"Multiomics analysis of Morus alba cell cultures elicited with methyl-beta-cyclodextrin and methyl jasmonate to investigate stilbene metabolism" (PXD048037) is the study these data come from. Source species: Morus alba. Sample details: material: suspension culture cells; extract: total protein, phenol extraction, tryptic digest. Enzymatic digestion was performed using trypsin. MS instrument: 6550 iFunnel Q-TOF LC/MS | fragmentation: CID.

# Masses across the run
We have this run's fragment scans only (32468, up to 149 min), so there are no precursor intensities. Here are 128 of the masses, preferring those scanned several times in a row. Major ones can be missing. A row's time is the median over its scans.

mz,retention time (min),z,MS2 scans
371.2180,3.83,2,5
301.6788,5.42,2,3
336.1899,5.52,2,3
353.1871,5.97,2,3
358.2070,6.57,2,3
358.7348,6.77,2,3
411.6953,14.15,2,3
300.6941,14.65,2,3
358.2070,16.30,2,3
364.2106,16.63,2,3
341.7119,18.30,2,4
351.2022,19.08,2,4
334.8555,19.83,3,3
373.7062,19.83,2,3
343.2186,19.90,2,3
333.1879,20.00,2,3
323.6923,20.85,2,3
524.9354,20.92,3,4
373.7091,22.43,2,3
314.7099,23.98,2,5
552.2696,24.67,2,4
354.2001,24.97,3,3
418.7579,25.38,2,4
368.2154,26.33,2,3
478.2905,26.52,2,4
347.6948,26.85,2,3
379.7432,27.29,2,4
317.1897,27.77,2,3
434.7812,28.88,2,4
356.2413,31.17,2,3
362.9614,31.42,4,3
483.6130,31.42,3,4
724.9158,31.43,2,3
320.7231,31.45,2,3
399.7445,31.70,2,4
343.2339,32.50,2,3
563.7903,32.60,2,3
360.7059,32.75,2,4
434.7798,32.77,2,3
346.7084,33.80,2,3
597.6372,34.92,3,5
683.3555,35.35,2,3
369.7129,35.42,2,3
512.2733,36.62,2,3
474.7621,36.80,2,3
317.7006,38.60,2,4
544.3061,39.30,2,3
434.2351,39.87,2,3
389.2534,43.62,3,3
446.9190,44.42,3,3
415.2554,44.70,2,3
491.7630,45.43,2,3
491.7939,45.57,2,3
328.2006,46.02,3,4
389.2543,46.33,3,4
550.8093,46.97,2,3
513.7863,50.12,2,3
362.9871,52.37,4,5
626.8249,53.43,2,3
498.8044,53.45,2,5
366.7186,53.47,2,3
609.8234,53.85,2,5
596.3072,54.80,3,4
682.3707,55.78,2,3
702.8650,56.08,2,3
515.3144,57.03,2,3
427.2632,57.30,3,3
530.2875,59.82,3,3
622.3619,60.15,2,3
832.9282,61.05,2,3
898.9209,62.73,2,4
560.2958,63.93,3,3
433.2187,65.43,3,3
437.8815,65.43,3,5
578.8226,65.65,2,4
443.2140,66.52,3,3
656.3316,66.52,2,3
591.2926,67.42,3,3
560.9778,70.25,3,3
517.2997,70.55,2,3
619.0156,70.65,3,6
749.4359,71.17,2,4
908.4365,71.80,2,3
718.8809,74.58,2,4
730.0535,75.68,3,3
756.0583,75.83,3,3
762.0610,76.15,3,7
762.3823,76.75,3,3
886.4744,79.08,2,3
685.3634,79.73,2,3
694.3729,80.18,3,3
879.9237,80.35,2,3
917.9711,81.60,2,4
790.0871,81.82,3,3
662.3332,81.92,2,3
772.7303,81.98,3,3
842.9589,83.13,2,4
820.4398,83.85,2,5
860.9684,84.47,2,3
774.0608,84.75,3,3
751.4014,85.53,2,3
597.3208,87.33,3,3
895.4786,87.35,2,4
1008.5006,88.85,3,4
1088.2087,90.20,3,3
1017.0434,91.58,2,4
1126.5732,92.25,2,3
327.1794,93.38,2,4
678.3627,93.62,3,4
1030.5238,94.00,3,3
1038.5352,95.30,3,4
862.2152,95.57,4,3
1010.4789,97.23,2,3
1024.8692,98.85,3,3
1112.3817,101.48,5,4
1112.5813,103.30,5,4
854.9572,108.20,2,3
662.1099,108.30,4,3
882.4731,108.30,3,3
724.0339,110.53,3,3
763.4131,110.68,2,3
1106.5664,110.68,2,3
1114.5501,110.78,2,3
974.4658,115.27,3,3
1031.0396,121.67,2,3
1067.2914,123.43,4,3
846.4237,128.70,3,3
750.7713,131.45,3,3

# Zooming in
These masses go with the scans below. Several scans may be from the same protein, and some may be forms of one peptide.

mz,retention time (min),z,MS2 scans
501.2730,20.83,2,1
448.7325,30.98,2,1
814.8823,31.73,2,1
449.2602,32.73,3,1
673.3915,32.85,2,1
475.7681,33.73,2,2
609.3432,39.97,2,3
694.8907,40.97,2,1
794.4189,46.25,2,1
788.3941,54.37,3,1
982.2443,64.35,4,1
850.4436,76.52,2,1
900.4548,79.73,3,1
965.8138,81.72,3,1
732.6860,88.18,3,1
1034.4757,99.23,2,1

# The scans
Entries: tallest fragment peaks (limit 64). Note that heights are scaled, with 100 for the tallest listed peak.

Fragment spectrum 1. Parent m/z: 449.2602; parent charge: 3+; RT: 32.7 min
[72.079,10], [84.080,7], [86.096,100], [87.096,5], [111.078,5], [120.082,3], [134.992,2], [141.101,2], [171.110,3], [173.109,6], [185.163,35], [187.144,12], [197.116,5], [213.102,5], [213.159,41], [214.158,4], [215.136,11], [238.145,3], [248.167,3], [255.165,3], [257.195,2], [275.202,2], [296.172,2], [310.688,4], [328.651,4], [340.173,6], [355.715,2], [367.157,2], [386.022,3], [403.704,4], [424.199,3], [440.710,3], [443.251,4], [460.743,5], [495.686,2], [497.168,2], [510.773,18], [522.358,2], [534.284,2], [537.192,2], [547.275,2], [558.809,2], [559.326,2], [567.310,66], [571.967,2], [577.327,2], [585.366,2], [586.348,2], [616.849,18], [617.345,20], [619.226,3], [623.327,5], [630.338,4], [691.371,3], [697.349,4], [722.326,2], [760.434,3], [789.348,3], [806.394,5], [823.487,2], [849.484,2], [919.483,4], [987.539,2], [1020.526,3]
Matches:
1. IVLTIDNQSSKK (99%)
Peaks accounted for:
577.327	y5
691.371	y6
806.394	y7
403.704	y7 2+
919.483	y8
1020.526	y9
510.773	y9 2+
567.310	y10 2+
616.849	y11 2+
213.159	b2
257.195	y2-H2O
173.109	y3-NH3 2+
559.326	y5-H2O
522.358	b5-H2O
185.163	a2
443.251	parent-H2O 3+
187.144	internal-LT-CO
215.136	internal-LT
72.079	Imm-V
84.080	Imm-K-NH3
86.096	Imm-L/I
617.345	y11 2+ M+1

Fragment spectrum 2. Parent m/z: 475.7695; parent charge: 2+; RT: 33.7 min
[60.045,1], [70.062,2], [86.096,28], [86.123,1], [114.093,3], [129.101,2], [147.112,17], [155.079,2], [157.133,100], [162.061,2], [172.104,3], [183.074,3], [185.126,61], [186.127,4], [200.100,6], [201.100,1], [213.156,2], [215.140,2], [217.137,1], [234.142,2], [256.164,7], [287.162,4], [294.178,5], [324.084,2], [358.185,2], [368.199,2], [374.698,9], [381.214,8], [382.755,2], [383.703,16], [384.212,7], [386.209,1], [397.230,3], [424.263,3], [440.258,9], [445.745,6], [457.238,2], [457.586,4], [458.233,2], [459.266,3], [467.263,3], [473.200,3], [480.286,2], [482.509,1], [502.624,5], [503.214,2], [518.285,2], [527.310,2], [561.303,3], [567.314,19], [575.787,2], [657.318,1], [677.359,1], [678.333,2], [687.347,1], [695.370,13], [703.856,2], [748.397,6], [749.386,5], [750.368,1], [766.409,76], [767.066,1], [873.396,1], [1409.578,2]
Matches:
1. AIAQSVSFK (99%)
Peaks accounted for:
147.112	y1
294.178	y2
381.214	y3
480.286	y4
567.314	y5
695.370	y6
766.409	y7
383.703	y7 2+
440.258	y8 2+
185.126	b2
256.164	b3
129.101	y1-H2O
677.359	y6-H2O
678.333	y6-NH3
748.397	y7-H2O
749.386	y7-NH3
374.698	y7-H2O 2+
157.133	a2
467.263	parent-NH3 2+
200.100	internal-AQ
60.045	Imm-S
86.096	Imm-L/I

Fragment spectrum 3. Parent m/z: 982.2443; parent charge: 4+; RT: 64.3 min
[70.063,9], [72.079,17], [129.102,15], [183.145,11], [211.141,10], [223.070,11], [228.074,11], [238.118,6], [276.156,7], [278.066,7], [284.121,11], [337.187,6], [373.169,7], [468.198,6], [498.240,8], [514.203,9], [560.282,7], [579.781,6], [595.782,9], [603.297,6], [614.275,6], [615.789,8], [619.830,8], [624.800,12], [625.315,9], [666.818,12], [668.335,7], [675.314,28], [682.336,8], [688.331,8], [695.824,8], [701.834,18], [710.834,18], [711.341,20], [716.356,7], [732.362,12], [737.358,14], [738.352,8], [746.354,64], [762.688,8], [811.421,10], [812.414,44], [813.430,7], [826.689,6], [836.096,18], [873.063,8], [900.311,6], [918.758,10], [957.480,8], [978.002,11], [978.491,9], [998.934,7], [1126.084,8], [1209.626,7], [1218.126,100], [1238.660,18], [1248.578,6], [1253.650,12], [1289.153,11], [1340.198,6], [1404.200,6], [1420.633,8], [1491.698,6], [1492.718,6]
Matches:
1. [Acetyl]-TEEAHKPAAAAETAAPSAEEVTVVADVPLAPEKPETEK (90%)
Peaks accounted for:
276.156	y2
603.297	y5
957.480	y8
1238.660	y11
619.830	y11 2+
1126.084	y21 2+
1218.126	y23 2+
812.414	y23 3+
1253.650	y24 2+
836.096	y24 3+
1289.153	y25 2+
1404.200	y27 2+
738.352	b6
560.282	b11 2+
1248.578	b12
624.800	b12 2+
675.314	b13 2+
710.834	b14 2+
1491.698	b15
746.354	b15 2+
129.102	y1-H2O
1209.626	y23-NH3 2+
615.789	b12-H2O 2+
666.818	b13-NH3 2+
701.834	b14-H2O 2+
737.358	b15-H2O 2+
978.002	parent-NH3 4+
211.141	internal-PL
373.169	internal-AAET
682.336	internal-PEKPET
70.063	Imm-P
72.079	Imm-V
711.341	b14 2+ M+1

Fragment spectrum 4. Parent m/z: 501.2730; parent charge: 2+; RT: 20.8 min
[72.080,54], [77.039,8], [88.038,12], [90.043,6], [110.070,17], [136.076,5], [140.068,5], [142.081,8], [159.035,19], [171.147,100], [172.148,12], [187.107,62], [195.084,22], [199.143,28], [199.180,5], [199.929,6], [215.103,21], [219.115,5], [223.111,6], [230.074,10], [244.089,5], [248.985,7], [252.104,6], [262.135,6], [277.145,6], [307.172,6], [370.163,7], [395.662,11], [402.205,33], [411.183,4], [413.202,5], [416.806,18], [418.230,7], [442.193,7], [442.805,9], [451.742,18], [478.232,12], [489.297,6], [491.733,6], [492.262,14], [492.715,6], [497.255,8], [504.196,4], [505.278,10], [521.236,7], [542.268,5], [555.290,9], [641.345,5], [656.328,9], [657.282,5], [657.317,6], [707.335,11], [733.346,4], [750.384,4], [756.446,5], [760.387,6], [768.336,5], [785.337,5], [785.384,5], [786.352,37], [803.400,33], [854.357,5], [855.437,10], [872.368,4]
Matches:
1. VVFTHGVDK (99%)
Peaks accounted for:
262.135	y2
418.230	y4
555.290	y5
656.328	y6
803.400	y7
402.205	y7 2+
451.742	y8 2+
199.143	b2
641.345	b6
855.437	b8
785.384	y7-H2O
171.147	a2
492.262	parent-H2O 2+
187.107	internal-VD-CO
215.103	internal-VD
72.080	Imm-V
88.038	Imm-D
110.070	Imm-H

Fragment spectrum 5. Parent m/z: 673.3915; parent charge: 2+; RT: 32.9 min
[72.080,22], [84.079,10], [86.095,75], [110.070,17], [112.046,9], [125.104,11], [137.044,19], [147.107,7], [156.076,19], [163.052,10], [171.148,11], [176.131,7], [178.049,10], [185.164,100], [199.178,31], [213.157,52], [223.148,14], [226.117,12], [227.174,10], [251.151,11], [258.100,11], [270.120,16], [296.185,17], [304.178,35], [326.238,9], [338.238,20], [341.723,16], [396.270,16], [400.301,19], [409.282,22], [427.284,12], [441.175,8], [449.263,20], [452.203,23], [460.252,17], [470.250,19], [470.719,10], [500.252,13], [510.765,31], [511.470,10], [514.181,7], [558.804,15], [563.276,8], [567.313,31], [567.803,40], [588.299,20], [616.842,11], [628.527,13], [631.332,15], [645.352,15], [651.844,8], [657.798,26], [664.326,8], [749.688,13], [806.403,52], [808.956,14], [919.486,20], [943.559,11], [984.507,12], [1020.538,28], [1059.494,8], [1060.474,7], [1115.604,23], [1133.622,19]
The same neutral mass as scan 1, at another charge and at about the same time. Recurring here: scan 1's b2, y7, y8, y9, y9 2+, y10 2+ and y11 2+.
Matches:
1. IVLTIDNQSSKK (99%)
Peaks accounted for:
449.263	y4
806.403	y7
919.486	y8
460.252	y8 2+
1020.538	y9
510.765	y9 2+
1133.622	y10
567.313	y10 2+
616.842	y11 2+
213.157	b2
326.238	b3
427.284	b4
1115.604	y10-H2O
558.804	y10-NH3 2+
409.282	b4-H2O
185.164	a2
72.080	Imm-V
86.095	Imm-L/I

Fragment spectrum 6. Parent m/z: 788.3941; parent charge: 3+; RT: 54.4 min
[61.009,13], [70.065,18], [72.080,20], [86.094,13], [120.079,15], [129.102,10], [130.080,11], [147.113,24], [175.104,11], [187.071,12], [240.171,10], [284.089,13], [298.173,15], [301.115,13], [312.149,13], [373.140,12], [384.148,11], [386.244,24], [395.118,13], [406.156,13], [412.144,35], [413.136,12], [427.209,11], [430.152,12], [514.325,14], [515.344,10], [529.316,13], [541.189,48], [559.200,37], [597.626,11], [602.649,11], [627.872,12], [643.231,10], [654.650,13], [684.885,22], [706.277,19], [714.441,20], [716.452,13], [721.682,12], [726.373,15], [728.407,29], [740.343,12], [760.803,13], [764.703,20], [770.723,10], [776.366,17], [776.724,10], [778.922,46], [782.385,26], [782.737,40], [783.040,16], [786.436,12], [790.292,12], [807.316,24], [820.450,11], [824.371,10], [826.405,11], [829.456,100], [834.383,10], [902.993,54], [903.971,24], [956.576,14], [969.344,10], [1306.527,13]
Matches:
1. EGDQEFTTSDPVTEITVKPAAK (99%)
Peaks accounted for:
147.113	y1
386.244	y4
514.325	y5
714.441	y7
956.576	y9
529.316	y10 2+
684.885	y13 2+
728.407	y14 2+
778.922	y15 2+
829.456	y16 2+
902.993	y17 2+
726.373	y20 3+
187.071	b2
430.152	b4
559.200	b5
706.277	b6
807.316	b7
1306.527	b12
129.102	y1-H2O
820.450	y16-H2O 2+
284.089	b3-H2O
412.144	b4-H2O
413.136	b4-NH3
541.189	b5-H2O
790.292	b7-NH3
782.385	parent-H2O 3+
301.115	internal-GDQ
70.065	Imm-P
72.080	Imm-V
86.094	Imm-L/I
120.079	Imm-F

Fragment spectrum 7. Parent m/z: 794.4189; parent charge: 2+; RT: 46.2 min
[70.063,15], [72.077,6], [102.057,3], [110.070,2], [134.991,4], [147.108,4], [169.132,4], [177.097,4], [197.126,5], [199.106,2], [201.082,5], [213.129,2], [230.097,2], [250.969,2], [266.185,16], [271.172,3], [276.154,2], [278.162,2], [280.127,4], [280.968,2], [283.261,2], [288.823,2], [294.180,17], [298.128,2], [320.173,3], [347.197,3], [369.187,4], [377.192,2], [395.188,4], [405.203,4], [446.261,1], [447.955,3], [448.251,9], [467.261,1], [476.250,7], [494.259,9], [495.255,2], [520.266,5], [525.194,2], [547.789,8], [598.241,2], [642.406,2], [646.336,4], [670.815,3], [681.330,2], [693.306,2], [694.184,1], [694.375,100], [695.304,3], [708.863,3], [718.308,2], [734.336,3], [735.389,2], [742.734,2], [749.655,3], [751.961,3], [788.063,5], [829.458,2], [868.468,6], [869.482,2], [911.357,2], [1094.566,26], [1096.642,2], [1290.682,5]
Matches:
1. EAPPVPEPEPVVAEK (99%)
Peaks accounted for:
276.154	y2
347.197	y3
446.261	y4
868.468	y8
1094.566	y10
547.789	y10 2+
1290.682	y12
694.375	y13 2+
395.188	b4
494.259	b5
280.127	b3-H2O
476.250	b5-H2O
102.057	a1
169.132	internal-PV-CO
197.126	internal-PV
294.180	internal-PPV
70.063	Imm-P

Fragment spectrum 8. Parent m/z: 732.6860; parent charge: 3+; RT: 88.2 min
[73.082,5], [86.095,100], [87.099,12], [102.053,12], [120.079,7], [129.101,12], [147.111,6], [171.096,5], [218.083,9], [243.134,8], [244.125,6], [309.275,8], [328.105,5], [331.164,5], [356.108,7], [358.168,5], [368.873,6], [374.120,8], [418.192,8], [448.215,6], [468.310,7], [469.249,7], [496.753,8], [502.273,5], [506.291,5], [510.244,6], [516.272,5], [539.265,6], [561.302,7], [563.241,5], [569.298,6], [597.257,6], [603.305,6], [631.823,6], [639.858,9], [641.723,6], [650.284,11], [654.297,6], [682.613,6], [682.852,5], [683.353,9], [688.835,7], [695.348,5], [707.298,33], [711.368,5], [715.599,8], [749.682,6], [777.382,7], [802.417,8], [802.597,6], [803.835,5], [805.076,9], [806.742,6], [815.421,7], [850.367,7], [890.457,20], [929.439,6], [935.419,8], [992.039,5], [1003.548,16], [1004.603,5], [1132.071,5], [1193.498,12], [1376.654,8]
Matches:
1. KDFGIDTLIEEDLGSDWDK (99%)
Peaks accounted for:
147.111	y1
563.241	y4
650.284	y5
707.298	y6
935.419	y8
1193.498	y10
597.257	y10 2+
244.125	b2
448.215	b4
561.302	b5
777.382	b7
890.457	b8
1003.548	b9
502.273	b9 2+
1376.654	b12
688.835	b12 2+
129.101	y1-H2O
243.134	internal-IE
356.108	internal-EED-H2O
374.120	internal-EED
86.095	Imm-L/I
102.053	Imm-E
120.079	Imm-F
87.099	Imm-L/I M+1

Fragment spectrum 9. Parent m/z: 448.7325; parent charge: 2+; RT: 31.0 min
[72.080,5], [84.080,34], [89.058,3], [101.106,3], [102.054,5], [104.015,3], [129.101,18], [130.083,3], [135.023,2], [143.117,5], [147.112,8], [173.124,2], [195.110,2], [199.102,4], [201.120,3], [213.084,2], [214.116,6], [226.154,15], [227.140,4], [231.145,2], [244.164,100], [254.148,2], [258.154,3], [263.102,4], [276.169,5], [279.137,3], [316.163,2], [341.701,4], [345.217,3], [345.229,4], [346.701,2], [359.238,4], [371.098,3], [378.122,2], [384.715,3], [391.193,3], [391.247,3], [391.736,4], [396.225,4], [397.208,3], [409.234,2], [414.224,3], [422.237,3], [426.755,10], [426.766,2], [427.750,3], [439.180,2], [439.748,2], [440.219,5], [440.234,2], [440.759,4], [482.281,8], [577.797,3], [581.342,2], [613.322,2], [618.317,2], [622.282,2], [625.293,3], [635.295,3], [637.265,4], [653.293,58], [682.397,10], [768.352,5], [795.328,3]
Matches:
1. KFDFDPK (95%)
Peaks accounted for:
147.112	y1
244.164	y2
768.352	y6
276.169	b2
391.193	b3
653.293	b5
129.101	y1-H2O
226.154	y2-H2O
227.140	y2-NH3
101.106	a1
625.293	a5
440.219	parent-NH3 2+
213.084	internal-DP
263.102	internal-FD
84.080	Imm-K-NH3

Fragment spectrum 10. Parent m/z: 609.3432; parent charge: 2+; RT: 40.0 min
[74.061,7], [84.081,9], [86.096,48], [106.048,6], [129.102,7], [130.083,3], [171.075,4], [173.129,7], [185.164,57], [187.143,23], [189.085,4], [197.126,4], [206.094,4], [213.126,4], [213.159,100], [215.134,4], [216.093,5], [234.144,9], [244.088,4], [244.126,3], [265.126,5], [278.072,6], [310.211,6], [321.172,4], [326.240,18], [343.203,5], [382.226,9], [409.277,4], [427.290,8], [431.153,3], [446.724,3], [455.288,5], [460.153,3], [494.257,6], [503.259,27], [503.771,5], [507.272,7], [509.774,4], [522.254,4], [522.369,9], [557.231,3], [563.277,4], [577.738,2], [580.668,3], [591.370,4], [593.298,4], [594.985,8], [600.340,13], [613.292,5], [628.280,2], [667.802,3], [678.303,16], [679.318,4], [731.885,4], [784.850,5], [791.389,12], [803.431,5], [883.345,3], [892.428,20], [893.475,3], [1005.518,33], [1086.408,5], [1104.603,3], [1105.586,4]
Relative to scan 1, the neutral mass is about 128.09 Da lighter. The peaks in common include scan 1's b2. Moved by the same mass, divided by the ion's charge: that scan's y6 to 563.277 (y5 here), y7 to 678.303 (y6 here), y8 to 791.389 (y7 here), y9 to 892.428 (y8 here), y9 2+ to 446.724 (y8 2+ here).
Matches:
1. IVLTIDNQSSK (99%)
Peaks accounted for:
234.144	y2
321.172	y3
563.277	y5
678.303	y6
791.389	y7
892.428	y8
446.724	y8 2+
1005.518	y9
503.259	y9 2+
1104.603	y10
213.159	b2
326.240	b3
427.290	b4
129.102	y1-H2O
494.257	y9-H2O 2+
409.277	b4-H2O
522.369	b5-H2O
185.164	a2
600.340	parent-H2O 2+
74.061	Imm-T
84.081	Imm-K-NH3
86.096	Imm-L/I

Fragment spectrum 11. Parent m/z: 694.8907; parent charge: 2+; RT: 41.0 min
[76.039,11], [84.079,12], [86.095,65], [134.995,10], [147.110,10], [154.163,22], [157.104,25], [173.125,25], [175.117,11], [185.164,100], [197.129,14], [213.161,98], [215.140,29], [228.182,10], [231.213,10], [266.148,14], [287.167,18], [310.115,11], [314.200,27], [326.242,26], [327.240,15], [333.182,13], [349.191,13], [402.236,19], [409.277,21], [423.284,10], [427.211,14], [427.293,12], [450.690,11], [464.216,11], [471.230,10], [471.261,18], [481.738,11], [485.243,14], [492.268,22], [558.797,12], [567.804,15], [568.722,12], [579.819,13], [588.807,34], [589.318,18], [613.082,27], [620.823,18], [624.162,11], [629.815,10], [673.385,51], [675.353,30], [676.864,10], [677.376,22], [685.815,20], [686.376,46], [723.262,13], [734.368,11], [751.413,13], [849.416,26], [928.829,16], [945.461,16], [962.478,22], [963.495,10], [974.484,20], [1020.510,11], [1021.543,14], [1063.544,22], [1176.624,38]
Relative to scan 5, this peptide measures about 43.00 Da heavier. The peaks in common include that scan's b2, b3 and b4. Shifted by that mass, divided by the ion's charge: scan 5's y7 to 849.416, y8 to 962.478, y9 to 1063.544, y10 to 1176.624, y10 2+ to 588.807.
Matches:
1. IVLTIDNQSSK[Carbamyl]K (80%)
2. IVLTIDNQSSKK[Carbamyl] (10%)
These differ only in where the modification sits.
Peaks accounted for (first sequence):
147.110	y1
734.368	y6
849.416	y7
962.478	y8
1063.544	y9
1176.624	y10
588.807	y10 2+
213.161	b2
326.242	b3
427.293	b4
945.461	y8-NH3
579.819	y10-H2O 2+
409.277	b4-H2O
185.164	a2
686.376	parent-NH3 2+
197.129	internal-LT-H2O
215.140	internal-LT
86.095	Imm-L/I

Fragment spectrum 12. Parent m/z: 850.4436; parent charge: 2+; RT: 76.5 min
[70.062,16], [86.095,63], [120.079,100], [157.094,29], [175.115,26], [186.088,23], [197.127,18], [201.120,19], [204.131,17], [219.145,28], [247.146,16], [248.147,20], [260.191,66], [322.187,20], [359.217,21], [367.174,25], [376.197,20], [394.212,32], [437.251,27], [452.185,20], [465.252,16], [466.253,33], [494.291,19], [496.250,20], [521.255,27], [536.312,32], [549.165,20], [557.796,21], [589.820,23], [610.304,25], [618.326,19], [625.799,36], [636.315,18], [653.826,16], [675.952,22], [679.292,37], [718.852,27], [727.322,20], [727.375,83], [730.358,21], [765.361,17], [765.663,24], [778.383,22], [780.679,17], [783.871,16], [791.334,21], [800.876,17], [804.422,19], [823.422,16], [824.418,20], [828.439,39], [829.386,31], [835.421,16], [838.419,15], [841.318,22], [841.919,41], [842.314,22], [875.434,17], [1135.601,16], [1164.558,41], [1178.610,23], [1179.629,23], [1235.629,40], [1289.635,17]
Matches:
1. FVFAGPSK[Carbamyl]SAETLFR (50%)
Peaks accounted for:
175.115	y1
322.187	y2
536.312	y4
823.422	y7
1178.610	y10
589.820	y10 2+
1235.629	y11
618.326	y11 2+
727.375	y13 2+
247.146	b2
394.212	b3
465.252	b4
1164.558	b11
1289.635	y12-NH3
718.852	y13-NH3 2+
376.197	b3-H2O
219.145	a2
437.251	a4
841.919	parent-NH3 2+
86.095	Imm-L/I
120.079	Imm-F

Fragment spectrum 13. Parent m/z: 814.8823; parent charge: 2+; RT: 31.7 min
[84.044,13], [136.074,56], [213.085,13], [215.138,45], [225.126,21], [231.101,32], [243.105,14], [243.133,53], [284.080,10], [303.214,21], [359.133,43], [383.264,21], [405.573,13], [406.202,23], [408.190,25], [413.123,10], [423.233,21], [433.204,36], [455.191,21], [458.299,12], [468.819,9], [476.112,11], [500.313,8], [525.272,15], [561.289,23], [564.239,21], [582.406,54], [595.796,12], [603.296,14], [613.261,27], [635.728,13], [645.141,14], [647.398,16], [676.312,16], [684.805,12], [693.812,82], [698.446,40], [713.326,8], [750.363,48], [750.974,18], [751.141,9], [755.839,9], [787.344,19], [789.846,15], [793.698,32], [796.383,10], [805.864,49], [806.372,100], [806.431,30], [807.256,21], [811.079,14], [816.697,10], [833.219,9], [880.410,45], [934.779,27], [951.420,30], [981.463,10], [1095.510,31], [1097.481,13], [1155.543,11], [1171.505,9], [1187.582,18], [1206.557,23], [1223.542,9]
Matches:
1. ELYQNTFGDEEKR (99%)
Peaks accounted for:
303.214	y2
561.289	y4
880.410	y7
981.463	y8
1095.510	y9
1223.542	y10
693.812	y11 2+
750.363	y12 2+
243.133	b2
406.202	b3
1206.557	y10-NH3
684.805	y11-H2O 2+
225.126	b2-H2O
215.138	a2
805.864	parent-H2O 2+
806.372	parent-NH3 2+
84.044	Imm-E-H2O
136.074	Imm-Y

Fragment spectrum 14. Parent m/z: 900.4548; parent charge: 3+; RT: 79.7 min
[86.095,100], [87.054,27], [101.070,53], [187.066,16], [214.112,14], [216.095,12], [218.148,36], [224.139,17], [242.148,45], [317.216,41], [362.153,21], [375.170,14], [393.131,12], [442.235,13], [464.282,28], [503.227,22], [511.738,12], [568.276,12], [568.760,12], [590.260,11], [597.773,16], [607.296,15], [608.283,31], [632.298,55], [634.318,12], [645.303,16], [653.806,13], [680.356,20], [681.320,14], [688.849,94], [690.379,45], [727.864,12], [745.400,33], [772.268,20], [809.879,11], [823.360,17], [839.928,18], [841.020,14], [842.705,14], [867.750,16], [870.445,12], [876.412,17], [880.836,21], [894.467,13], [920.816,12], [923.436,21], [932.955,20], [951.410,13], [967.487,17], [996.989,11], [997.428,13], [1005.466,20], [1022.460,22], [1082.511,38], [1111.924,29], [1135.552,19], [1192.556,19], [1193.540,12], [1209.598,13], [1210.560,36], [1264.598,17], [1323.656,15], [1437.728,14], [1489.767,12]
Matches:
1. EHNQVTNQALQLLQDNYPEFVAK (99%)
Peaks accounted for:
218.148	y2
317.216	y3
464.282	y4
690.379	y6
967.487	y8
1082.511	y9
1210.560	y10
1323.656	y11
608.283	b5
823.360	b7
951.410	b8
1022.460	b9
511.738	b9 2+
1135.552	b10
568.276	b10 2+
632.298	b11 2+
688.849	b12 2+
1489.767	b13
745.400	b13 2+
1192.556	y10-H2O
1193.540	y10-NH3
590.260	b5-H2O
503.227	b9-NH3 2+
996.989	b17-NH3 2+
216.095	internal-TN
242.148	internal-LQ
86.095	Imm-L/I
87.054	Imm-N
101.070	Imm-Q

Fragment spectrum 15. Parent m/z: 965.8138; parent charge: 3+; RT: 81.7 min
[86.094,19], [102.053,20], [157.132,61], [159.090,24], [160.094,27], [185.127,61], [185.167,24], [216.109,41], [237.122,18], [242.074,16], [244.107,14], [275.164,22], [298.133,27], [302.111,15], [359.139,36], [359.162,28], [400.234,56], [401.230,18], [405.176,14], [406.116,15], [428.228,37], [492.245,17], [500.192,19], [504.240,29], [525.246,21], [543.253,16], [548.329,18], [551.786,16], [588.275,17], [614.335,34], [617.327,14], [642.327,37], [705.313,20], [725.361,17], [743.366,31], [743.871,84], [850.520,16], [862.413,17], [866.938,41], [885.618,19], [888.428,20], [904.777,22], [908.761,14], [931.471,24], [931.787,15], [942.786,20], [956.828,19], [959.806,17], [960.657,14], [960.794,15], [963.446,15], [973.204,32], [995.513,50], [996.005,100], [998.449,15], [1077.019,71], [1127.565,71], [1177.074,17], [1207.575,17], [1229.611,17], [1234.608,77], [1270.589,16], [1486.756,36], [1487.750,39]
Matches:
1. ALGWDVTYGAEFVPSAEDHYTVIVQK (90%)
Peaks accounted for:
551.786	y9 2+
1486.756	y13
743.871	y13 2+
866.938	y15 2+
931.471	y16 2+
995.513	y18 2+
1077.019	y19 2+
1127.565	y20 2+
1177.074	y21 2+
1234.608	y22 2+
185.127	b2
428.228	b4
543.253	b5
642.327	b6
743.366	b7
963.446	b9
525.246	b5-H2O
725.361	b7-H2O
888.428	b8-H2O
157.132	a2
400.234	a4
959.806	parent-H2O 3+
244.107	internal-GW
302.111	internal-WD
405.176	internal-GAEF
86.094	Imm-L/I
102.053	Imm-E
159.090	Imm-W
1487.750	y13 M+1

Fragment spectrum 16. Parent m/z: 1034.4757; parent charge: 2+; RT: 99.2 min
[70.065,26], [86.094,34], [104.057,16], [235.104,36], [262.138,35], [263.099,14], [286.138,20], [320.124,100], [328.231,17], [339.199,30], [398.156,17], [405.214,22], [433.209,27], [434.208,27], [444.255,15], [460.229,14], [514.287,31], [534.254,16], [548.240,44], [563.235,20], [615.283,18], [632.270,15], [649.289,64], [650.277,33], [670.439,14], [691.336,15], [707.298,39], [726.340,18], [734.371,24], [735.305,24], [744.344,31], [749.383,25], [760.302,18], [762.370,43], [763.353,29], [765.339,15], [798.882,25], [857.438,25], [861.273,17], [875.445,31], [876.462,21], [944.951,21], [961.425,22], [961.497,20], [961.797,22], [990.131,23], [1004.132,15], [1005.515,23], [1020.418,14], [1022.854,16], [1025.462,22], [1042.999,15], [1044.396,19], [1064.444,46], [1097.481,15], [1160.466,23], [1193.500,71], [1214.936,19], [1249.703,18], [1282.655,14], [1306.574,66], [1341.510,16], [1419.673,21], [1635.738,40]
Against scan 8, the neutral mass is about 128.10 Da lighter. Shared peaks include that scan's y4, y5, y6 and y10. Moved by the same mass: scan 8's b4 to 320.124 (b3 here), b5 to 433.209 (b4 here), b7 to 649.289 (b6 here), b8 to 762.370 (b7 here), b9 to 875.445 (b8 here).
Matches:
1. DFGIDTLIEEDLGSDWDK (99%)
Peaks accounted for:
262.138	y2
563.235	y4
650.277	y5
707.298	y6
1064.444	y9
1193.500	y10
1306.574	y11
1419.673	y12
1635.738	y14
263.099	b2
320.124	b3
433.209	b4
548.240	b5
649.289	b6
762.370	b7
875.445	b8
632.270	y5-H2O
744.344	b7-H2O
857.438	b8-H2O
235.104	a2
405.214	a4
734.371	a7
1025.462	parent-H2O 2+
286.138	internal-GID
86.094	Imm-L/I

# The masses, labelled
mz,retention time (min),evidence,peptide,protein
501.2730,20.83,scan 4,VVFTHGVDK,Patellin-3 (W9RNQ0)
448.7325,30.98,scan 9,KFDFDPK,Patellin-3 (W9RNQ0)
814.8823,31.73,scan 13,ELYQNTFGDEEKR,Patellin-3 (W9RNQ0)
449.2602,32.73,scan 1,IVLTIDNQSSKK,Patellin-3 (W9RNQ0)
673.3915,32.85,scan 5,IVLTIDNQSSKK,Patellin-3 (W9RNQ0)
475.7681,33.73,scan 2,AIAQSVSFK,Patellin-3 (W9RNQ0)
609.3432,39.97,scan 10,IVLTIDNQSSK,Patellin-3 (W9RNQ0)
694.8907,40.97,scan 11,IVLTIDNQSSK[Carbamyl]K (site uncertain),Patellin-3 (W9RNQ0)
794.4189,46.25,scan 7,EAPPVPEPEPVVAEK,Patellin-3 (W9RNQ0)
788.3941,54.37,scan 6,EGDQEFTTSDPVTEITVKPAAK,Patellin-3 (W9RNQ0)
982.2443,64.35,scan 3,[Acetyl]-TEEAHKPAAAAETAAPSAEEVTVVADVPLAPEKPETEK,Patellin-3 (W9RNQ0)
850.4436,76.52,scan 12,FVFAGPSK[Carbamyl]SAETLFR (uncertain),"Patellin-3 (W9RNQ0), if the peptide is right"
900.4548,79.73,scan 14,EHNQVTNQALQLLQDNYPEFVAK,Patellin-3 (W9RNQ0)
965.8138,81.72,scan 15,ALGWDVTYGAEFVPSAEDHYTVIVQK,Patellin-3 (W9RNQ0)
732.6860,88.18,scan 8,KDFGIDTLIEEDLGSDWDK,Patellin-3 (W9RNQ0)
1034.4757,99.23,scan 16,DFGIDTLIEEDLGSDWDK,Patellin-3 (W9RNQ0)

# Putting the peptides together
- Scans 1, 2, 3, 4, 5, 6, 7, 8, 9, 10, 11, 13, 14, 15 and 16: 13 peptides of Patellin-3 (L484_008304, W9RNQ0, Morus notabilis). These scans cover residues 2-54, 80-88, 339-366, 383-395, 412-418, 439-461, 521-542, 561-586 and 610-621 of its 635 residues. Scan 12 may belong here too.